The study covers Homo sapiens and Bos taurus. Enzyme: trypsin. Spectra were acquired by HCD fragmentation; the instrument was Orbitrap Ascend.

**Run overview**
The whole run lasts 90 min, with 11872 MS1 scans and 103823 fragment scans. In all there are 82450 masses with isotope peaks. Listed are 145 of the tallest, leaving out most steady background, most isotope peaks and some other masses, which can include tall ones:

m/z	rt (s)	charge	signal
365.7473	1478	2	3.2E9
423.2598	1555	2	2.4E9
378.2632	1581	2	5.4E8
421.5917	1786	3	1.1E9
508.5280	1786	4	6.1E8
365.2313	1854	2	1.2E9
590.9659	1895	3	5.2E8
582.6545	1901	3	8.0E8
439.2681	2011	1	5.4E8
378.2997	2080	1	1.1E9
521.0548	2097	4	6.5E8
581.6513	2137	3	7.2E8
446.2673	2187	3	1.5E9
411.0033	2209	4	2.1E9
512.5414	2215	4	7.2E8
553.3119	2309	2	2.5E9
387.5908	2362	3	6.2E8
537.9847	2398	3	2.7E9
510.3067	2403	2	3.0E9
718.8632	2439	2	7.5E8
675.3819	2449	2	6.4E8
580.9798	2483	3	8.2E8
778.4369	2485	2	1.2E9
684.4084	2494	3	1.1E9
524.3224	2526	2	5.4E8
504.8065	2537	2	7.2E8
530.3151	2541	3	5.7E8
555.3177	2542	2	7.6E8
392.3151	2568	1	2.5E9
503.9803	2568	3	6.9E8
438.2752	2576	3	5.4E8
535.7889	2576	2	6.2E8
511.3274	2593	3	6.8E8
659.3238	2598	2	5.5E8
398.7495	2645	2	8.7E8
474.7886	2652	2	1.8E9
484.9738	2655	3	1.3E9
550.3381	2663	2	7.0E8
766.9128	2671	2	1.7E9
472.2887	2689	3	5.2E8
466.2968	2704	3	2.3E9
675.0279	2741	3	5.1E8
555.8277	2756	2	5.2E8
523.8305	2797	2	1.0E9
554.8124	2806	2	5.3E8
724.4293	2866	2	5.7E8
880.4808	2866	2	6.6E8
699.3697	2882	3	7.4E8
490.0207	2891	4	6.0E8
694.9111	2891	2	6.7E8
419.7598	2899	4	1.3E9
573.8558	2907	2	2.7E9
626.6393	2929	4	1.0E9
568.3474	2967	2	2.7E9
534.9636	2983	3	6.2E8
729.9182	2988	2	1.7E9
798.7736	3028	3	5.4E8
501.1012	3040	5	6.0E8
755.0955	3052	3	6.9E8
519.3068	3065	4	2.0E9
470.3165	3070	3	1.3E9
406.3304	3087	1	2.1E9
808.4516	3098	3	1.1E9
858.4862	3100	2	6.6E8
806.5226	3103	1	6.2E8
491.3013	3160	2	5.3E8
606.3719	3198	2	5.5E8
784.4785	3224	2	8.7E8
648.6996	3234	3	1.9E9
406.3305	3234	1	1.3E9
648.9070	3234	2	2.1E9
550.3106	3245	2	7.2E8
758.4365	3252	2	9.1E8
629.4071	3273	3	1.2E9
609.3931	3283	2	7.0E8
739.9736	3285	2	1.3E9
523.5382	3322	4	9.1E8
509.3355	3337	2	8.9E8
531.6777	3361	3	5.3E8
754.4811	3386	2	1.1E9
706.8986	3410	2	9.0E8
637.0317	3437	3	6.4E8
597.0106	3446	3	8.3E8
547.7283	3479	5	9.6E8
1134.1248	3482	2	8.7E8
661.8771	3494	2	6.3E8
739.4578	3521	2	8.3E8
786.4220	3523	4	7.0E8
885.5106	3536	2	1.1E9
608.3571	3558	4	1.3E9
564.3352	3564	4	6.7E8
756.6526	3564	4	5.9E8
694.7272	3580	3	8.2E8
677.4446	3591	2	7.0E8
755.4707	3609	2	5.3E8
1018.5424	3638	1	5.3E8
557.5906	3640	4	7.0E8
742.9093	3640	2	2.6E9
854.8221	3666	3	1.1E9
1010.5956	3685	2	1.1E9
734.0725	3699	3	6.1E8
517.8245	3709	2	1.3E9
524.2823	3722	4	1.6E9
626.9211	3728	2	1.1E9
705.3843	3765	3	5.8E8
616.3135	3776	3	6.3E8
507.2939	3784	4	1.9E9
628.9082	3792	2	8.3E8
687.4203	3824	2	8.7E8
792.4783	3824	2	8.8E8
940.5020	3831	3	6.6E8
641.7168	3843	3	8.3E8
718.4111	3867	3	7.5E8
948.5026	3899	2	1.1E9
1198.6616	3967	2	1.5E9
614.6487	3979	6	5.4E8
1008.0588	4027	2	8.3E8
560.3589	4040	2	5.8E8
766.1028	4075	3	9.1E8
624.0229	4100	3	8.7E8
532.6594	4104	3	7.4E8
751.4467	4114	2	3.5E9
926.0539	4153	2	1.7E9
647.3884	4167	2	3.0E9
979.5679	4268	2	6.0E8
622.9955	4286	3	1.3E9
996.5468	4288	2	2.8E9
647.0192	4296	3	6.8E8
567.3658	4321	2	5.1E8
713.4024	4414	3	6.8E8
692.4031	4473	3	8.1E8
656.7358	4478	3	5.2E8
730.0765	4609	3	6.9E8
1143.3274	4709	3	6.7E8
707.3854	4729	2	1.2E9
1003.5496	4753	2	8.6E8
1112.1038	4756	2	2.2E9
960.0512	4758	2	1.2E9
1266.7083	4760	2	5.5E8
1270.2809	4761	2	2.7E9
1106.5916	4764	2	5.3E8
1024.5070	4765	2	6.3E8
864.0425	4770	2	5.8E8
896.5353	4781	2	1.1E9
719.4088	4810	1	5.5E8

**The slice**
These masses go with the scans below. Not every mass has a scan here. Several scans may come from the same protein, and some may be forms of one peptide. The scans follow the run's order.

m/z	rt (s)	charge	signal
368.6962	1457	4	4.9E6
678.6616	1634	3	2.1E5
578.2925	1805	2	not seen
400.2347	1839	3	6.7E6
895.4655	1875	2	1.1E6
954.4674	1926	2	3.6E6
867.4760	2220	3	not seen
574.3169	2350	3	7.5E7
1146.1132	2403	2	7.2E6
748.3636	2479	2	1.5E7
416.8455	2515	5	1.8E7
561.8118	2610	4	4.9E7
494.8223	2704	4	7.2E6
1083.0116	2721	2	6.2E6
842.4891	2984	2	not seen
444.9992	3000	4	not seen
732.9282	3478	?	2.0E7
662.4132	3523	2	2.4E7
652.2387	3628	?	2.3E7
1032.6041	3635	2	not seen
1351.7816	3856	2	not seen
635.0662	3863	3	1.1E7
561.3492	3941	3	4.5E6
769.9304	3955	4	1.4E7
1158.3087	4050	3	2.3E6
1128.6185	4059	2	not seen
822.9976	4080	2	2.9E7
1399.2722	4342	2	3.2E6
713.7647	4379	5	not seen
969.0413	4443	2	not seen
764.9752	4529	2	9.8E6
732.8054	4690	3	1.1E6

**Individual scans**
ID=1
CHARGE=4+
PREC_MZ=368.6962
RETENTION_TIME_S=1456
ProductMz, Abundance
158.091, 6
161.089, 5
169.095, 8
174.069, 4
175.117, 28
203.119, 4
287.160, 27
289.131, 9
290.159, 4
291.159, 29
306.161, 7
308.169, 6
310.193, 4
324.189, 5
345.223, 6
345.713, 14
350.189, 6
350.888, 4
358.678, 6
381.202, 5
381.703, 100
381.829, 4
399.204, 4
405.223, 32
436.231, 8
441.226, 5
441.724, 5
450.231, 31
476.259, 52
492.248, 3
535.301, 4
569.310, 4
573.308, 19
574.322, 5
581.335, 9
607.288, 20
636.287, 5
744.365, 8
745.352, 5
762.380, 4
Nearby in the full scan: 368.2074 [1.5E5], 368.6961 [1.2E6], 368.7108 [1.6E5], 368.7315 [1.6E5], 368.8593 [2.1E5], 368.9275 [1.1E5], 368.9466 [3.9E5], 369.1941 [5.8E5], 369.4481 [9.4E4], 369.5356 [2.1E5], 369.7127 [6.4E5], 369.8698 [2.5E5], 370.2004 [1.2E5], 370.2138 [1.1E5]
What each peak is: 158.091 is y1-NH3, 169.095 is PA internal, 175.117 is y1, 203.119 is y3(2+), 287.160 is y5(2+), 289.131 is y2-NH3, 306.161 is y2, 324.189 is b3(2+), 381.703 is b4(2+), 399.204 is PAVM internal, 405.223 is y3, 441.226 is b5-H2O(2+), 441.724 is b5-NH3(2+), 450.231 is b5(2+), 476.259 is y4, 573.308 is y5
Leading candidate: [TMTpro]-RGEDHPAVMR 0.99

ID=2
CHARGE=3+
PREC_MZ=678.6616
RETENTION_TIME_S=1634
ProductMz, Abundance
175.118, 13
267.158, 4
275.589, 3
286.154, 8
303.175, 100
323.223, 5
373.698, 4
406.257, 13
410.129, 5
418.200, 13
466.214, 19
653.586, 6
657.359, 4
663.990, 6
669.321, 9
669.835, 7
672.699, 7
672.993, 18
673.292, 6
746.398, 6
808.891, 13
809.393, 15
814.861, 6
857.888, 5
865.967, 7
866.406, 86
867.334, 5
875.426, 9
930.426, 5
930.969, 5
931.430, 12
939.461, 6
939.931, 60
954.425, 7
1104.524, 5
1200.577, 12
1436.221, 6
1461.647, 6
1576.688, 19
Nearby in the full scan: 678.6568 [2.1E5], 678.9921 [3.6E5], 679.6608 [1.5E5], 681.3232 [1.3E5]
What each peak is: 175.118 is y1, 286.154 is y2-NH3, 303.175 is y2, 406.257 is b1, 418.200 is y3, 466.214 is y7(2+), 672.993 is precursor-NH3(3+), 746.398 is b4, 808.891 is b11(2+), 809.393 is b11(2+) isotope, 814.861 is y13(2+), 857.888 is b12-NH3(2+), 866.406 is b12(2+), 875.426 is b5, 930.426 is b13(2+), 931.430 is y7
Leading candidate: [TMTpro]-TPNEEIDRQNDDQR 0.99

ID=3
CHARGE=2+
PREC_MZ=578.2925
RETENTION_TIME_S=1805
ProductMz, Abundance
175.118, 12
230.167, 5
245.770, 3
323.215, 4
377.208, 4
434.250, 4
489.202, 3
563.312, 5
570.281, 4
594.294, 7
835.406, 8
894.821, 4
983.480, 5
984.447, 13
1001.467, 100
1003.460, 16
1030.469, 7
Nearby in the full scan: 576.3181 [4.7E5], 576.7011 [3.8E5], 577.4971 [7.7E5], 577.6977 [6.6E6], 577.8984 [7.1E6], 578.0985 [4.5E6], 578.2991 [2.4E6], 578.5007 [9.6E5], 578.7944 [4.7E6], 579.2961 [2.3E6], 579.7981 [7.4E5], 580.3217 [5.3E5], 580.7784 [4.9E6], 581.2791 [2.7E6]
What each peak is: -
Leading candidate: none found

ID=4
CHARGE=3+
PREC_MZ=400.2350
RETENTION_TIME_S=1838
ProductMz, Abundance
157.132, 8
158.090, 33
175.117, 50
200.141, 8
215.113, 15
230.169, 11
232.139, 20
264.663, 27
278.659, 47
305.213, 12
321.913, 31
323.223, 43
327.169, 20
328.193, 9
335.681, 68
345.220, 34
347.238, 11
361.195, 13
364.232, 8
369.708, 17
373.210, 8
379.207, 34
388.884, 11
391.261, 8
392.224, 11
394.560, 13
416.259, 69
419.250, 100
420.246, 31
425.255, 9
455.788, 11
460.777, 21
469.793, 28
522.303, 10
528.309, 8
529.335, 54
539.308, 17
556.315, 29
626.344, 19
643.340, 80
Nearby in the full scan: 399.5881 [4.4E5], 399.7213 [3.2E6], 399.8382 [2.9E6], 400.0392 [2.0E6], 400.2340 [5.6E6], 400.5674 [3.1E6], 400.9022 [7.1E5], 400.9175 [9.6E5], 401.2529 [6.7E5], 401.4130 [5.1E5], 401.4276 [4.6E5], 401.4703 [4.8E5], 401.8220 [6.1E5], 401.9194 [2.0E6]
What each peak is: 158.090 is y1-NH3, 175.117 is y1, 215.113 is y2-NH3, 232.139 is y2, 278.659 is b2(2+), 305.213 is cleaved tag, 327.169 is b3-NH3(2+), 328.193 is y3-NH3, 335.681 is b3(2+), 345.220 is y3, 391.261 is a1, 392.224 is b4(2+), 394.560 is precursor-NH3(3+), 416.259 is y4, 419.250 is b1, 528.309 is a2, 529.335 is y5, 556.315 is b2
Leading candidate: [TMTpro]-NHNLALGR 0.99

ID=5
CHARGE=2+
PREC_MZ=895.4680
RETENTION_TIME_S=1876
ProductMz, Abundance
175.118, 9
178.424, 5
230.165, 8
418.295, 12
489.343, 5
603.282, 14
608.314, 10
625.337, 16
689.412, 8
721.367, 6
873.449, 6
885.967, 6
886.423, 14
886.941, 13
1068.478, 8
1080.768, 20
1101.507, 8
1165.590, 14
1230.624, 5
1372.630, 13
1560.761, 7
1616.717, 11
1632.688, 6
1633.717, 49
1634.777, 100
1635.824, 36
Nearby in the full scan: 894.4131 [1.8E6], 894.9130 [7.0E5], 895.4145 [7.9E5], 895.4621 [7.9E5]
What each peak is: 175.118 is y1, 418.295 is b1, 608.314 is y5-NH3, 625.337 is y5, 689.412 is b4, 886.941 is precursor-NH3(2+), 1101.507 is y10, 1165.590 is b9, 1372.630 is y13
Leading candidate: [TMTpro]-LAAESSSSQPPQQR 0.90

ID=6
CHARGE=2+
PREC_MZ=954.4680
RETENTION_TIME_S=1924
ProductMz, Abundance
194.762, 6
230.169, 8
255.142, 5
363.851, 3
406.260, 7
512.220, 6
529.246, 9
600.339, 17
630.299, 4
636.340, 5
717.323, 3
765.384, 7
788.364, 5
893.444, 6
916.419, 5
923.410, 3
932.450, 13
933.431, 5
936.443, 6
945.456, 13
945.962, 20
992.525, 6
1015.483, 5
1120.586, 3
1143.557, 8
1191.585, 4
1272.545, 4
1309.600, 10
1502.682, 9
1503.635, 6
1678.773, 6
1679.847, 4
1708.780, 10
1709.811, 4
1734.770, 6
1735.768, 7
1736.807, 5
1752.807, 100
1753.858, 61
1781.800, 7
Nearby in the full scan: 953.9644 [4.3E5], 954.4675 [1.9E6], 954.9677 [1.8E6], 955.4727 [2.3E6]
What each peak is: 255.142 is y2-NH3, 406.260 is b1, 512.220 is y4-NH3, 529.246 is y4, 630.299 is y5, 636.340 is b3, 717.323 is y6, 765.384 is b4, 788.364 is y7, 893.444 is b5, 916.419 is y8, 945.456 is precursor-H2O(2+), 945.962 is precursor-NH3(2+), 992.525 is b6, 1015.483 is y9, 1120.586 is b7, 1143.557 is y10, 1191.585 is b8, 1502.682 is y13
Leading candidate: [TMTpro]-TTEEQVQASTPC[Carbamidomethyl]PR 0.99

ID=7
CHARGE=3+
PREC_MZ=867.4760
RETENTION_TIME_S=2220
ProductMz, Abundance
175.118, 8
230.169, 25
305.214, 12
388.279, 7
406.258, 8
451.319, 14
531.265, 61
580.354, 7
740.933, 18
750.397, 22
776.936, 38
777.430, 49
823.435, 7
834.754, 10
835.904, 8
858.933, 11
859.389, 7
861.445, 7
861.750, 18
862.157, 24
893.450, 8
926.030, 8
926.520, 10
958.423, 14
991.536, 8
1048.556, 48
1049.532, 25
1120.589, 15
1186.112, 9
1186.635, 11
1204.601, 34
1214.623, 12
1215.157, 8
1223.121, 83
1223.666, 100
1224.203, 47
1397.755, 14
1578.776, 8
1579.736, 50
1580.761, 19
What each peak is: 305.214 is cleaved tag, 406.258 is b1, 451.319 is y1, 580.354 is y2, 740.933 is y7(2+), 750.397 is b4, 776.936 is b8(2+), 823.435 is y4, 926.030 is y10(2+), 991.536 is b6, 1048.556 is y6, 1120.589 is b7
Leading candidate: [TMTpro]-TTQDQLEK[TMTpro]PQNEEK[TMTpro] 0.99

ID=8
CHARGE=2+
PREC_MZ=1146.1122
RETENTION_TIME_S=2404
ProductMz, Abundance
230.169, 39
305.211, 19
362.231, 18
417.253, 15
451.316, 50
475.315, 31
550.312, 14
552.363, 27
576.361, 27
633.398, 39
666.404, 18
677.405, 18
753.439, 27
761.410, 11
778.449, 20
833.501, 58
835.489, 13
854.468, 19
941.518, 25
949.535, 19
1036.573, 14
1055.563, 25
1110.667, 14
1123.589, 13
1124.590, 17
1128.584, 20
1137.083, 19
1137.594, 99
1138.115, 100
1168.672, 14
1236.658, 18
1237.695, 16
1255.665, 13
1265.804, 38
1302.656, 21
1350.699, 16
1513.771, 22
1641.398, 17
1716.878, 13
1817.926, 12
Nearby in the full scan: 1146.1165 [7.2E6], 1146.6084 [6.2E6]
What each peak is: 305.211 is cleaved tag, 362.231 is b1, 451.316 is y1, 475.315 is b2, 552.363 is y2, 576.361 is b3, 666.404 is y3, 677.405 is b4, 753.439 is y4, 778.449 is b5, 835.489 is b6, 854.468 is y5, 941.518 is y6, 949.535 is b7, 1036.573 is b8, 1055.563 is y7, 1123.589 is b9, 1124.590 is b9 isotope, 1137.083 is precursor-H2O(2+), 1137.594 is precursor-NH3(2+), 1168.672 is y8, 1236.658 is b10, 1237.695 is y9-H2O, 1255.665 is y9, 1350.699 is b11, 1513.771 is y12
Leading candidate: [TMTpro]-GLTTTGNSSLNSTSNTK[TMTpro] 0.99

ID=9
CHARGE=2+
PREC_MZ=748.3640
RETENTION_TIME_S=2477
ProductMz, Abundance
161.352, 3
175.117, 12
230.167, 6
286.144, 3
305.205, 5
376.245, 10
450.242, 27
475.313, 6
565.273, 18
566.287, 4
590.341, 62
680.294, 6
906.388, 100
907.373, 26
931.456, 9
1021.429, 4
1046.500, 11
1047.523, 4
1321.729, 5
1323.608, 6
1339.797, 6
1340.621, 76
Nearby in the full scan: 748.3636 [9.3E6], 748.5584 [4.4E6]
What each peak is: 175.117 is y1, 286.144 is y2-NH3, 376.245 is b1, 450.242 is y3, 475.313 is b2, 565.273 is y4, 590.341 is b3, 680.294 is y5, 906.388 is y7, 931.456 is b6, 1021.429 is y8, 1046.500 is b7
Leading candidate: [TMTpro]-AVDPEDDFQR 0.99

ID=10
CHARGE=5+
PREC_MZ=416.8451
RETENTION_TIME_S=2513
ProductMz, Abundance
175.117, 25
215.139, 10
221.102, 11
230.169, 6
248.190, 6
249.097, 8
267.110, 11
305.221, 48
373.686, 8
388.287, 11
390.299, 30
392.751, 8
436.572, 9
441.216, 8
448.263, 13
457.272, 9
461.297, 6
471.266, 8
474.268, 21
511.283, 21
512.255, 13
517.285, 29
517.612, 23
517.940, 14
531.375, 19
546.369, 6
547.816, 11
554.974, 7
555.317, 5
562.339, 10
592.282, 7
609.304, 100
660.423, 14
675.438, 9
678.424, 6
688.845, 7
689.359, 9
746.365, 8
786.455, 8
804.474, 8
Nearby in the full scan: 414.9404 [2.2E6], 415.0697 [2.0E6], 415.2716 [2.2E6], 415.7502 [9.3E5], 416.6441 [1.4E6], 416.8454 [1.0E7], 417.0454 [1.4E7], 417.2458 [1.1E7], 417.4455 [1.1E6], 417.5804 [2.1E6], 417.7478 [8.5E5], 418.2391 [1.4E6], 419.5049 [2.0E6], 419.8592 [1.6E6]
What each peak is: 175.117 is y1, 373.686 is y6(2+), 390.299 is a1, 436.572 is y8(3+), 441.216 is y3, 474.268 is y9(3+), 512.255 is y4, 517.285 is y10(3+), 531.375 is b2, 554.974 is y11(3+), 592.282 is y5-NH3, 609.304 is y5, 660.423 is b3, 746.365 is y6, 804.474 is ELK[TMTpro]E internal
Leading candidate: [TMTpro]-LIELK[TMTpro]EHPAHER 0.99

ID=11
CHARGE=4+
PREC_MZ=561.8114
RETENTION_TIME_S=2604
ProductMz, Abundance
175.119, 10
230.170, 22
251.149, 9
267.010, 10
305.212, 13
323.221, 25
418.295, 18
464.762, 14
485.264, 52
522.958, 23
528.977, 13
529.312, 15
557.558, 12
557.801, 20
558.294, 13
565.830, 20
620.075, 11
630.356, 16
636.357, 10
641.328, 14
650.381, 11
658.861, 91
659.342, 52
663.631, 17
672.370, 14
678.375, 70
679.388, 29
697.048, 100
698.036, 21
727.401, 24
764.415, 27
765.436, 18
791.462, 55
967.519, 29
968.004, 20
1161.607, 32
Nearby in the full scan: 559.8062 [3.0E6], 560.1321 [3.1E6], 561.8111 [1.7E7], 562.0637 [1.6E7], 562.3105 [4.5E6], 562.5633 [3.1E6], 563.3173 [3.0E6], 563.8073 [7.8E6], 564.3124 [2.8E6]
What each peak is: 175.119 is y1, 305.212 is cleaved tag, 464.762 is y8(2+), 557.558 is precursor-NH3(4+), 557.801 is y10(2+), 630.356 is y5, 678.375 is y12(2+)
Leading candidate: [TMTpro]-AVGLEDQIVSQGIPMRAR 0.45; else [TMTpro]-AIGLEDQVVSQGIPMRAR 0.10

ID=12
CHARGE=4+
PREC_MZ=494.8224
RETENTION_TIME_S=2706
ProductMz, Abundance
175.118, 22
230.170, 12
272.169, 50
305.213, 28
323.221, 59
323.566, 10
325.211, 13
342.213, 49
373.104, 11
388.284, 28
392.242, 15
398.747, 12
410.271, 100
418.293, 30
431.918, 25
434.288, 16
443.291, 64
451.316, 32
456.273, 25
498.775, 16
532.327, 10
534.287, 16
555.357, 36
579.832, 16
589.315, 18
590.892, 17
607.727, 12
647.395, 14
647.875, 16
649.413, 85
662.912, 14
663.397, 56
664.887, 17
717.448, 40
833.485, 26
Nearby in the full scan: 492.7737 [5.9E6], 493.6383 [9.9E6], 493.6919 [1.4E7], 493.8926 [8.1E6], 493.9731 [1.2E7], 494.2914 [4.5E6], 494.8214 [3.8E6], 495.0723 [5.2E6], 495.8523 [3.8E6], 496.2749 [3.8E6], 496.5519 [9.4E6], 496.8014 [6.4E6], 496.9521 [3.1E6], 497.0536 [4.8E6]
What each peak is: 305.213 is cleaved tag, 325.211 is y3(2+), 342.213 is b3(2+), 398.747 is b4(2+), 410.271 is b5(3+), 418.293 is b1, 434.288 is y1-NH3, 443.291 is b6(3+), 451.316 is y1, 555.357 is b2, 590.892 is y5(2+), 649.413 is y3
Leading candidate: [TMTpro]-LHQLK[TMTpro]VPTK[TMTpro] 0.99

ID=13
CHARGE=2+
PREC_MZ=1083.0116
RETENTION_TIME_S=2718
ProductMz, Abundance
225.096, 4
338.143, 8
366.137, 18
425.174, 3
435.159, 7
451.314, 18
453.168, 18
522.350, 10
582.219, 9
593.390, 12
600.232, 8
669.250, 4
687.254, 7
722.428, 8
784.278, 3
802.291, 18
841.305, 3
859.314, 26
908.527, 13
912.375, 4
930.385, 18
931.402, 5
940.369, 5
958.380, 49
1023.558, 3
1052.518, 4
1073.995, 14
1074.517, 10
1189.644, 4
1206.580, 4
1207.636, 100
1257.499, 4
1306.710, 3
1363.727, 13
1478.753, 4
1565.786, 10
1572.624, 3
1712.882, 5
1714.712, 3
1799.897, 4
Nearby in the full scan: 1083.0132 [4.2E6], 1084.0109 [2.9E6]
What each peak is: 225.096 is HS internal, 338.143 is a3, 366.137 is b3, 425.174 is a4, 435.159 is b4-H2O, 451.314 is y1, 453.168 is b4, 522.350 is y2, 582.219 is b5-H2O, 593.390 is y3, 600.232 is b5, 669.250 is b6-H2O, 722.428 is y4, 784.278 is b7-H2O, 802.291 is b7, 841.305 is b8-H2O, 859.314 is b8, 908.527 is y6, 930.385 is a9, 940.369 is b9-H2O, 958.380 is b9, 1023.558 is y7, 1073.995 is precursor-H2O(2+), 1189.644 is y9-H2O, 1207.636 is y9, 1257.499 is b12, 1306.710 is y10, 1363.727 is y11, 1478.753 is y12, 1565.786 is y13, 1572.624 is b15, 1714.712 is b17, 1799.897 is y15
Leading candidate: [Acetyl]-ADHSFSDGVPSDSVEAAK[TMTpro] 0.99

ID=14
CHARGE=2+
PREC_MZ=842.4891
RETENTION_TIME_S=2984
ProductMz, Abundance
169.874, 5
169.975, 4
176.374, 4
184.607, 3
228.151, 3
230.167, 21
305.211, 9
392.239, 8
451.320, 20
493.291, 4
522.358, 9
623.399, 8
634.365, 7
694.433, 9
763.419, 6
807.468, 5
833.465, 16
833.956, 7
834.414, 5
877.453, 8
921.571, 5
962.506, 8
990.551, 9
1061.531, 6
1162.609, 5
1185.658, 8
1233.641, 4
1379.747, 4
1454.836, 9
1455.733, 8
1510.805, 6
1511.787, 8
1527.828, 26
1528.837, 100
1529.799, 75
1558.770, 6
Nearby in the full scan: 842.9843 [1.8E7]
What each peak is: 305.211 is cleaved tag, 392.239 is b1, 451.320 is y1, 522.358 is y2, 623.399 is y3, 634.365 is b3, 694.433 is y4, 763.419 is b4, 833.465 is precursor-H2O(2+), 877.453 is b5, 921.571 is y6, 990.551 is b6, 1162.609 is b8, 1233.641 is b9
Leading candidate: [TMTpro]-SLEENLATAK[TMTpro] 0.99

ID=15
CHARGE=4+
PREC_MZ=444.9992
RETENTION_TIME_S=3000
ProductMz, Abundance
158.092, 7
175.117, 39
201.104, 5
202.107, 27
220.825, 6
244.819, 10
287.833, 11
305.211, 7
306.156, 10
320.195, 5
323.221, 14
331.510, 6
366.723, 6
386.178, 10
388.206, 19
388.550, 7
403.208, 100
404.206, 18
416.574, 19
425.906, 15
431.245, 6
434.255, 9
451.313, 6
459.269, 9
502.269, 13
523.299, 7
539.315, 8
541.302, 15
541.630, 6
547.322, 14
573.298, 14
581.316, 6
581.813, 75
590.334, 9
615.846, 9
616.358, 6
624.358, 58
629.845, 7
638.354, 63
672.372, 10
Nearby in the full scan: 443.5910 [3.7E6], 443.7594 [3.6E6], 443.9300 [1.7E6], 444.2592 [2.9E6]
What each peak is: 158.092 is y1-NH3, 175.117 is y1, 202.107 is y3(2+), 244.819 is b3(3+), 287.833 is b4(3+), 305.211 is cleaved tag, 306.156 is y2, 331.510 is b5(3+), 366.723 is b3(2+), 386.178 is y3-NH3, 403.208 is y3, 425.906 is b8(3+), 431.245 is b4(2+), 573.298 is b7-NH3(2+), 581.813 is b7(2+), 629.845 is b8-NH3(2+), 638.354 is b8(2+), 672.372 is y6
Leading candidate: [TMTpro]-RRDEMLGLVPMR 0.99

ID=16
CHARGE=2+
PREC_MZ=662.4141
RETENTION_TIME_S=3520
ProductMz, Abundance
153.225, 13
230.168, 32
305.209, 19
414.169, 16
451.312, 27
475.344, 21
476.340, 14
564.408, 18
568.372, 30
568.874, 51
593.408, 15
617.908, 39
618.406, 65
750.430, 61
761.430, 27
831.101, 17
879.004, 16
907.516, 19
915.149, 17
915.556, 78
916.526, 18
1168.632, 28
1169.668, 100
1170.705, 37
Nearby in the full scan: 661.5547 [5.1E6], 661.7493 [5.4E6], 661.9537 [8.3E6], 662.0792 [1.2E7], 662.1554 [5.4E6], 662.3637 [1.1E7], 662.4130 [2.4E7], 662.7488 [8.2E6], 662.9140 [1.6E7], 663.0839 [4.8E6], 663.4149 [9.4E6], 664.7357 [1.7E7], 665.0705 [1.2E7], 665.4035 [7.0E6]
What each peak is: -
Leading candidate: unidentified

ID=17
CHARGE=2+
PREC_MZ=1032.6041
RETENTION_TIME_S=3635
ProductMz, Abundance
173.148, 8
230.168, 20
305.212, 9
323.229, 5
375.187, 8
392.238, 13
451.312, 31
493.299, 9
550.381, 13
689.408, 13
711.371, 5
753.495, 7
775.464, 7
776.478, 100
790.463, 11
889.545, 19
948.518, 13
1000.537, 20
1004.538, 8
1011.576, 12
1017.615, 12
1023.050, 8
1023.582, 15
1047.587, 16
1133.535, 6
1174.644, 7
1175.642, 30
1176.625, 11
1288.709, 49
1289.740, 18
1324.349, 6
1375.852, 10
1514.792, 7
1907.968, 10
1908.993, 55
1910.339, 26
What each peak is: 305.212 is cleaved tag, 392.238 is b1, 451.312 is y1, 550.381 is y2, 689.408 is b4, 776.478 is y4, 790.463 is b5, 889.545 is y5, 948.518 is b7, 1017.615 is y6, 1023.582 is precursor-H2O(2+), 1047.587 is b8, 1175.642 is b9, 1288.709 is b10
Leading candidate: [TMTpro]-STPVTSAVQIPEVK[TMTpro] 0.99

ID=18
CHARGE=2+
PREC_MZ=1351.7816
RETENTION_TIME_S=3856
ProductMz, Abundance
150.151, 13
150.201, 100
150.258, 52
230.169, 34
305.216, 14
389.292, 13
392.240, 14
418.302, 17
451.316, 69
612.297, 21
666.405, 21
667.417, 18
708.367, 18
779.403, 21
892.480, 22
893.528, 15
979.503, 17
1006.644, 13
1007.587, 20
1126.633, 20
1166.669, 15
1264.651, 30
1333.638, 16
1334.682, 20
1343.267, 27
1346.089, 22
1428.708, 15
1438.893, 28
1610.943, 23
What each peak is: 392.240 is b1, 451.316 is y1, 666.405 is y3, 708.367 is b4, 779.403 is b5, 892.480 is b6, 893.528 is y5, 979.503 is b7, 1126.633 is b16(2+), 1264.651 is b10, 1343.267 is precursor-NH3(2+), 1438.893 is y7, 1610.943 is y9
Leading candidate: [TMTpro]-SQGMALSLGDK[TMTpro]INLSQK[TMTpro] 0.99

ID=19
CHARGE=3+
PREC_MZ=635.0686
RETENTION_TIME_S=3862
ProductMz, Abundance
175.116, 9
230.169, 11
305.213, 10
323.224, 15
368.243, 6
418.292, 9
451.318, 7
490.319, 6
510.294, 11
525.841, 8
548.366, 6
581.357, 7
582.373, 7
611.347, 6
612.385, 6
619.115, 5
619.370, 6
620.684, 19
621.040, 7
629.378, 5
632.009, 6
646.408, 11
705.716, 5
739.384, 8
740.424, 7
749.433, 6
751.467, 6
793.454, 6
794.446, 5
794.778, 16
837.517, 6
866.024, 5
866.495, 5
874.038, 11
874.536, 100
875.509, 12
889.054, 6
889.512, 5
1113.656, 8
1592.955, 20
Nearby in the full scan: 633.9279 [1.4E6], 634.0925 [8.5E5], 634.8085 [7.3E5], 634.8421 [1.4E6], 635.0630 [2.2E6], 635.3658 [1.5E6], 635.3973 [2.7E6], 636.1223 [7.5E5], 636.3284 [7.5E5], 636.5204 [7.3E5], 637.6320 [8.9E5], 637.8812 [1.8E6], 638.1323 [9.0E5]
What each peak is: 175.116 is y1, 305.213 is cleaved tag, 418.292 is b1, 490.319 is b3(2+), 525.841 is b4(2+), 582.373 is b5(2+), 612.385 is y5, 629.378 is precursor-NH3(3+), 646.408 is b6(2+), 740.424 is y6, 751.467 is b8(2+)
Leading candidate: [TMTpro]-LK[TMTpro]EALQPLINR 0.90

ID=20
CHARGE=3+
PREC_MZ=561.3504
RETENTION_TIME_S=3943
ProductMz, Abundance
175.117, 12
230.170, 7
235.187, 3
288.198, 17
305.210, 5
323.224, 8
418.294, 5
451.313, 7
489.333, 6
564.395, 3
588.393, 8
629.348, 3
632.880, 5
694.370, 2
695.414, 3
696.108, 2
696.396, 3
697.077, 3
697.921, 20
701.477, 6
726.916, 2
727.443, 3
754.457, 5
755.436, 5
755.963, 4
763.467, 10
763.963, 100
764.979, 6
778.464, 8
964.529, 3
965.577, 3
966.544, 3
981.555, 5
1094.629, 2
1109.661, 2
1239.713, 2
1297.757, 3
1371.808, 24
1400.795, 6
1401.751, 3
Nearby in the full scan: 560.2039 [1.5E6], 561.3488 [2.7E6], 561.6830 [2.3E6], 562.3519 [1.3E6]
What each peak is: -
Leading candidate: unknown

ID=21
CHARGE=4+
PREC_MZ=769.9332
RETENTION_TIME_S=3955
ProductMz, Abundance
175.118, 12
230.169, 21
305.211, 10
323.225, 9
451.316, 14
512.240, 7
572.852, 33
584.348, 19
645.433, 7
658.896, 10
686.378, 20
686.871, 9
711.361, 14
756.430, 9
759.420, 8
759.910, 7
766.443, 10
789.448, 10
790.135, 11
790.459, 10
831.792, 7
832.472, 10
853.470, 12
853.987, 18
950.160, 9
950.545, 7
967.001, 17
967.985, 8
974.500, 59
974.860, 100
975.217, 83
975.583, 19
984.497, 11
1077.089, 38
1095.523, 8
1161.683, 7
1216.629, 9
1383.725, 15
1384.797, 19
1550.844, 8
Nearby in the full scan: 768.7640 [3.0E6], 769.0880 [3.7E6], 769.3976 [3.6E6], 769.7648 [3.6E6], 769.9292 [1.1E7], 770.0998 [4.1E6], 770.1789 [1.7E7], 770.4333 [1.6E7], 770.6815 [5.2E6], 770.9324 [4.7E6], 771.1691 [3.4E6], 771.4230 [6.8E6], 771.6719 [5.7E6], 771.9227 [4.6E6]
What each peak is: 175.118 is y1, 305.211 is cleaved tag, 572.852 is y7(2+), 584.348 is y5, 686.378 is b7(2+), 711.361 is b4, 759.910 is b8(2+), 789.448 is y15(3+), 831.792 is b14(3+), 853.470 is y12(2+), 967.001 is b12(2+)
Leading candidate: [TMTpro]-GFSDK[TMTpro]LDFLEGDQK[TMTpro]PLAQR 0.90

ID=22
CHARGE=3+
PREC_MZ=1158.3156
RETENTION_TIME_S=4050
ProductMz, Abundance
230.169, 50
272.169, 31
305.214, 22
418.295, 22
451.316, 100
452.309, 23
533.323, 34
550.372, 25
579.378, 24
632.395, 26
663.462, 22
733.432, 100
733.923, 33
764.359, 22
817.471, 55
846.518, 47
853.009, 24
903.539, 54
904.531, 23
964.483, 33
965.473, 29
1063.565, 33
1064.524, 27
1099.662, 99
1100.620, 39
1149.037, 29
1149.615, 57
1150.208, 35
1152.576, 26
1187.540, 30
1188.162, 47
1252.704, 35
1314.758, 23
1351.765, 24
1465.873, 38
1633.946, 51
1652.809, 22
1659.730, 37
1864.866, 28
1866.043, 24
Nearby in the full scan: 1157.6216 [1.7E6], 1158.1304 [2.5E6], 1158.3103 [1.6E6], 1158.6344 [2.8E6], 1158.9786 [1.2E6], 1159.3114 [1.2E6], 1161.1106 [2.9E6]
What each peak is: 305.214 is cleaved tag, 418.295 is b1, 451.316 is y1, 533.323 is b2, 579.378 is y2, 632.395 is b3, 733.432 is b4, 817.471 is y9(2+), 846.518 is b5, 853.009 is y10(2+), 903.539 is b6, 1099.662 is b8, 1351.765 is y6-NH3, 1465.873 is y7, 1633.946 is y9
Leading candidate: [TMTpro]-LDVTLGPVPEIGGSEAPAPQNK[TMTpro]DQK[TMTpro] 0.99

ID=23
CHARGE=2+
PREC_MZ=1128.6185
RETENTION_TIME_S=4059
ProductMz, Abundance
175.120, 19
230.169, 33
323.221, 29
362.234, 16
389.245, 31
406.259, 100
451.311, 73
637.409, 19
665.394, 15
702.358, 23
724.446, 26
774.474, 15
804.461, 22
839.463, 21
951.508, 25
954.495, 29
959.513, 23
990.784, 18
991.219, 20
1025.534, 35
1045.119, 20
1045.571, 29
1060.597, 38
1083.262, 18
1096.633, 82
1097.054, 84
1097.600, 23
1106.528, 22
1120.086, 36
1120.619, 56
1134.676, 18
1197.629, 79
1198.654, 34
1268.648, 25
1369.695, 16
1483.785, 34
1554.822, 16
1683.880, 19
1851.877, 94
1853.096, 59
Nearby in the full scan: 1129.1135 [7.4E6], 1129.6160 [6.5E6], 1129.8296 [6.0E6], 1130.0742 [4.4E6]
What each peak is: -
Leading candidate: no confident match

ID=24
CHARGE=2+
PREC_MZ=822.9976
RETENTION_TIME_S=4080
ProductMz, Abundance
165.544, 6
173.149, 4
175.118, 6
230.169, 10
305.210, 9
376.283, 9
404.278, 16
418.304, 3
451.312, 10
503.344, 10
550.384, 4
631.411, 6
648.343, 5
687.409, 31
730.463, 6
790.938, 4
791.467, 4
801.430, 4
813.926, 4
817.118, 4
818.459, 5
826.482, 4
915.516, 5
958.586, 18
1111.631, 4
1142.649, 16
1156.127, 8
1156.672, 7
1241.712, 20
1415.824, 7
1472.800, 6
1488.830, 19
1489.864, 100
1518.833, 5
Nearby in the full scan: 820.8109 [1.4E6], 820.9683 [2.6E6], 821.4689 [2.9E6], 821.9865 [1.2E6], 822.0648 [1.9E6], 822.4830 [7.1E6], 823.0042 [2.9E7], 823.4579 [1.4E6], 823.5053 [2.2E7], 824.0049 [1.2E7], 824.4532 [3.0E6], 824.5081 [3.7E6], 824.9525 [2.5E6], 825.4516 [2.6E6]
What each peak is: 175.118 is y1, 305.210 is cleaved tag, 376.283 is a1, 404.278 is b1, 503.344 is b2, 631.411 is b4, 687.409 is y6, 730.463 is b5, 915.516 is y8, 958.586 is b7, 1142.649 is y11, 1241.712 is y12
Leading candidate: [TMTpro]-VVGAVIDQGLITR 0.99

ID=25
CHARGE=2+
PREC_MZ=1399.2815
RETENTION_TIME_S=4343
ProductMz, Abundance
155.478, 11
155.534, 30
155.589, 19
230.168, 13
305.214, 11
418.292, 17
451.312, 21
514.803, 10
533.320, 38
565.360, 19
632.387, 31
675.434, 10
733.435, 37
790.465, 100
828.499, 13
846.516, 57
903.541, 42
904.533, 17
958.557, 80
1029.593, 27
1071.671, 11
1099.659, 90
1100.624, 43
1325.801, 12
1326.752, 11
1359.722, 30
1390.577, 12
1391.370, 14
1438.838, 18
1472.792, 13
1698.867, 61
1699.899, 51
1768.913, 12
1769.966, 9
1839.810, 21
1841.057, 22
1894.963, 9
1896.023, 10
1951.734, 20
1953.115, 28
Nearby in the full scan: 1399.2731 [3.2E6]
Compared with scan 22, the neutral mass is about 675.38 Da lighter. Shared peaks include that scan's b1, b2, b3, b4, b5, b6, b8 and y1. Moved by the same mass: that scan's y9 to 958.557 (y6 here).
What each peak is: 305.214 is cleaved tag, 418.292 is b1, 451.312 is y1, 533.320 is b2, 565.360 is y2, 632.387 is b3, 733.435 is b4, 790.465 is y4, 828.499 is b5-H2O, 846.516 is b5, 903.541 is b6, 958.557 is y6, 1029.593 is y7, 1071.671 is a8, 1099.659 is b8, 1359.722 is y11, 1438.838 is b11, 1472.792 is y12, 1698.867 is y14
Leading candidate: [TMTpro]-LDVTLGPVPEIGGSEAPAPQNK[TMTpro] 0.90

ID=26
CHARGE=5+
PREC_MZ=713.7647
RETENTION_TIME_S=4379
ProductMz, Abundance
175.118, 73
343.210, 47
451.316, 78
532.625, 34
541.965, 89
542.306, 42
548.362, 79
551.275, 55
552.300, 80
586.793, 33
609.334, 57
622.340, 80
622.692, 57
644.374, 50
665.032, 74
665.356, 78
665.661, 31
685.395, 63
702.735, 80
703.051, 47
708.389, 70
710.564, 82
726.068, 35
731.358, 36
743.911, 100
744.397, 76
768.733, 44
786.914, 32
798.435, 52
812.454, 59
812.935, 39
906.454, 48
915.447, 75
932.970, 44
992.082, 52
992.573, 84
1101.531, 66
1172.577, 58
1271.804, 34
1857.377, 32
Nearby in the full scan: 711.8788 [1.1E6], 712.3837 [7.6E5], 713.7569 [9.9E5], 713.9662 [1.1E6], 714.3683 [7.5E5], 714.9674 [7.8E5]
What each peak is: 175.118 is y1, 343.210 is y5(2+), 541.965 is b12(3+), 548.362 is y4, 551.275 is y9(2+), 552.300 is b7(2+), 586.793 is y10(2+), 622.340 is b14(3+), 644.374 is b9(2+), 665.032 is b15(3+), 702.735 is b16(3+), 708.389 is b10(2+), 743.911 is b11(2+), 798.435 is b19(3+), 812.454 is b12(2+), 1101.531 is y9, 1172.577 is y10
Leading candidate: [TMTpro]-RVEELGDLAQAHIQQLSEAAGEDDHFLIR 0.90

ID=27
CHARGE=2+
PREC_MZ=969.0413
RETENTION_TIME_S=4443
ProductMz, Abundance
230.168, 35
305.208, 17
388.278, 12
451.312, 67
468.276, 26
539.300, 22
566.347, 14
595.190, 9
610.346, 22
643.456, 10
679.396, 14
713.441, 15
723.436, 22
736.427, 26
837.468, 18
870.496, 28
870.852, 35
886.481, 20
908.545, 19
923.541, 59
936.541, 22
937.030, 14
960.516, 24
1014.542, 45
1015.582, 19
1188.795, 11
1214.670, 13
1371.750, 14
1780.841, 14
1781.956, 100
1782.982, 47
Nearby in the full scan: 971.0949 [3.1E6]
What each peak is: 451.312 is y1, 468.276 is b1, 539.300 is b2, 566.347 is y2, 610.346 is b3, 723.436 is b4, 886.481 is b5, 923.541 is y5, 960.516 is precursor-NH3(2+), 1014.542 is b6, 1214.670 is y7, 1371.750 is b9
Leading candidate: [TMTpro]-YAALYQPLFDK[TMTpro] 0.99

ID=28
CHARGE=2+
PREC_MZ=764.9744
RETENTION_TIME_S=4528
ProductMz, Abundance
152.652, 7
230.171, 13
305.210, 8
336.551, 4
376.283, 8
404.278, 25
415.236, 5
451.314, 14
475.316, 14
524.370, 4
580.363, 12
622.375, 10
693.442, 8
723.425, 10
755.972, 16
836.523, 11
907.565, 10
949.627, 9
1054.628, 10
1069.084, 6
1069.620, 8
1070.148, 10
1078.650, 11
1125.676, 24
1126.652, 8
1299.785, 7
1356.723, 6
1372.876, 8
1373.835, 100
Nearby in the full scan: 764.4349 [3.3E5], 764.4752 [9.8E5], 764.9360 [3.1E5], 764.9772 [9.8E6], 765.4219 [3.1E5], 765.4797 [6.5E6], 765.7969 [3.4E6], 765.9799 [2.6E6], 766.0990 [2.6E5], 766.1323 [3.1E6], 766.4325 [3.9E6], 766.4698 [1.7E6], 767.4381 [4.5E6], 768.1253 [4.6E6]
What each peak is: 305.210 is cleaved tag, 376.283 is a1, 404.278 is b1, 451.314 is y1, 475.316 is b2, 580.363 is y2, 622.375 is b3, 693.442 is y3, 723.425 is b4, 755.972 is precursor-H2O(2+), 836.523 is b5, 907.565 is y5, 1054.628 is y6, 1078.650 is b7, 1125.676 is y7
Leading candidate: [TMTpro]-VAFTLLEK[TMTpro] 0.99

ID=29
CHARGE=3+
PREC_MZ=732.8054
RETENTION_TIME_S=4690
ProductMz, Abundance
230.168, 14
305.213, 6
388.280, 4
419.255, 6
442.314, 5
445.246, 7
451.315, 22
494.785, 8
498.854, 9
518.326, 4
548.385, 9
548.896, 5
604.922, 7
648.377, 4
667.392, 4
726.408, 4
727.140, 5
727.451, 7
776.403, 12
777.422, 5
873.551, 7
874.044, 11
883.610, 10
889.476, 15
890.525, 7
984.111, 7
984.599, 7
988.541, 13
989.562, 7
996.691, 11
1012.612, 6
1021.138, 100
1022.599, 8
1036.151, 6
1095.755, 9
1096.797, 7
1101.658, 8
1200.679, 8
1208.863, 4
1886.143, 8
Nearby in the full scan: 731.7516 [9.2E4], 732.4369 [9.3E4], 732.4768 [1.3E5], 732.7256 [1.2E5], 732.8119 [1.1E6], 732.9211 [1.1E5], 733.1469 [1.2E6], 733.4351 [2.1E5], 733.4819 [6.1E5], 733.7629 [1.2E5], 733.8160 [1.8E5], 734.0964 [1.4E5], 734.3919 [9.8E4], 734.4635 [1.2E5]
What each peak is: 305.213 is cleaved tag, 419.255 is b1, 442.314 is y2(2+), 451.315 is y1, 498.854 is y3(2+), 518.326 is b2, 548.385 is y4(2+), 604.922 is y5(2+), 727.140 is precursor-NH3(3+), 776.403 is b4, 873.551 is b10(2+), 883.610 is y2, 889.476 is b5, 988.541 is b6, 996.691 is y3, 1095.755 is y4, 1101.658 is b7, 1208.863 is y5
Leading candidate: [TMTpro]-NVEELVIVLK[TMTpro]K[TMTpro] 0.99

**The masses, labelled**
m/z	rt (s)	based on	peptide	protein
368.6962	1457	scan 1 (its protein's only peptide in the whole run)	[TMTpro]-RGEDHPAVMR	HIRIP3 (rests on one peptide)
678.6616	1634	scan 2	[TMTpro]-TPNEEIDRQNDDQR	DOCK7
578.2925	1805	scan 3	unlabelled	-
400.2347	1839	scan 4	[TMTpro]-NHNLALGR	RAD50
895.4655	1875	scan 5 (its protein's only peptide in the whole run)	[TMTpro]-LAAESSSSQPPQQR	DTNA (rests on one peptide)
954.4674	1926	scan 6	[TMTpro]-TTEEQVQASTPC[Carbamidomethyl]PR	BOP1
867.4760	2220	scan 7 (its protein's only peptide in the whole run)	[TMTpro]-TTQDQLEK[TMTpro]PQNEEK[TMTpro]	PKIB (rests on one peptide)
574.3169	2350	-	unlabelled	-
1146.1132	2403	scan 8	[TMTpro]-GLTTTGNSSLNSTSNTK[TMTpro]	ZFR
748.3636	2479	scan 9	[TMTpro]-AVDPEDDFQR	EBNA1BP2
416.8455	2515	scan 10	[TMTpro]-LIELK[TMTpro]EHPAHER	COPB1
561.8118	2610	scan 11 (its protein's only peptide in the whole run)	[TMTpro]-AVGLEDQIVSQGIPMRAR (only a guess)	KMO, if the peptide is right (rests on one peptide)
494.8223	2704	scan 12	[TMTpro]-LHQLK[TMTpro]VPTK[TMTpro]	EBNA1BP2
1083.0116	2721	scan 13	[Acetyl]-ADHSFSDGVPSDSVEAAK[TMTpro]	NAP1L4
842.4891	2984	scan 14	[TMTpro]-SLEENLATAK[TMTpro]	LZTFL1
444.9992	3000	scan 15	[TMTpro]-RRDEMLGLVPMR	RAD50
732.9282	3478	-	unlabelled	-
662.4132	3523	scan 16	unlabelled	-
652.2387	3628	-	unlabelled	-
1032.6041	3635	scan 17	[TMTpro]-STPVTSAVQIPEVK[TMTpro]	ZFR
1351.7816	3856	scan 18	[TMTpro]-SQGMALSLGDK[TMTpro]INLSQK[TMTpro]	COPB1
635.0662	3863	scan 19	[TMTpro]-LK[TMTpro]EALQPLINR	DOCK7
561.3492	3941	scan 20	unlabelled	-
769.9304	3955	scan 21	[TMTpro]-GFSDK[TMTpro]LDFLEGDQK[TMTpro]PLAQR	EBNA1BP2
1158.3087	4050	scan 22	[TMTpro]-LDVTLGPVPEIGGSEAPAPQNK[TMTpro]DQK[TMTpro]	EBNA1BP2
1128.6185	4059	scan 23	unlabelled	-
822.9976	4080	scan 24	[TMTpro]-VVGAVIDQGLITR	C11orf98
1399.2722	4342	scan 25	[TMTpro]-LDVTLGPVPEIGGSEAPAPQNK[TMTpro]	EBNA1BP2
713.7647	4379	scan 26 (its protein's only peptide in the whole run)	[TMTpro]-RVEELGDLAQAHIQQLSEAAGEDDHFLIR	RIMOC1 (rests on one peptide)
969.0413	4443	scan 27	[TMTpro]-YAALYQPLFDK[TMTpro]	NAP1L4
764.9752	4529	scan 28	[TMTpro]-VAFTLLEK[TMTpro]	YKT6
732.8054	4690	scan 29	[TMTpro]-NVEELVIVLK[TMTpro]K[TMTpro]	COPB1

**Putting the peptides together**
- Scans 2 and 19: 2 peptides of Dedicator of cytokinesis protein 7 (DOCK7, Q96N67). These scans cover residues 214-227 and 2101-2111 of its 2140 residues.
- Scans 4 and 15: 2 peptides of DNA repair protein RAD50 (RAD50, Q92878). These scans cover residues 725-736 and 1070-1077 of its 1312 residues.
- Scans 8 and 17: 2 peptides of Zinc finger RNA-binding protein (ZFR, Q96KR1). These scans cover residues 468-484 and 528-541 of its 1074 residues.
- Scans 9, 12, 21, 22 and 25: 5 peptides of Probable rRNA-processing protein EBP2 (EBNA1BP2, Q99848). These scans cover residues 70-104, 123-131 and 205-223 of its 306 residues.
- Scans 10, 18 and 29: 3 peptides of Coatomer subunit beta (COPB1, P53618). These scans cover residues 305-316, 352-362 and 933-949 of its 953 residues.
- Scans 13 and 27: 2 peptides of Nucleosome assembly protein 1-like 4 (NAP1L4, Q99733). These scans cover residues 2-19 and 95-105 of its 375 residues.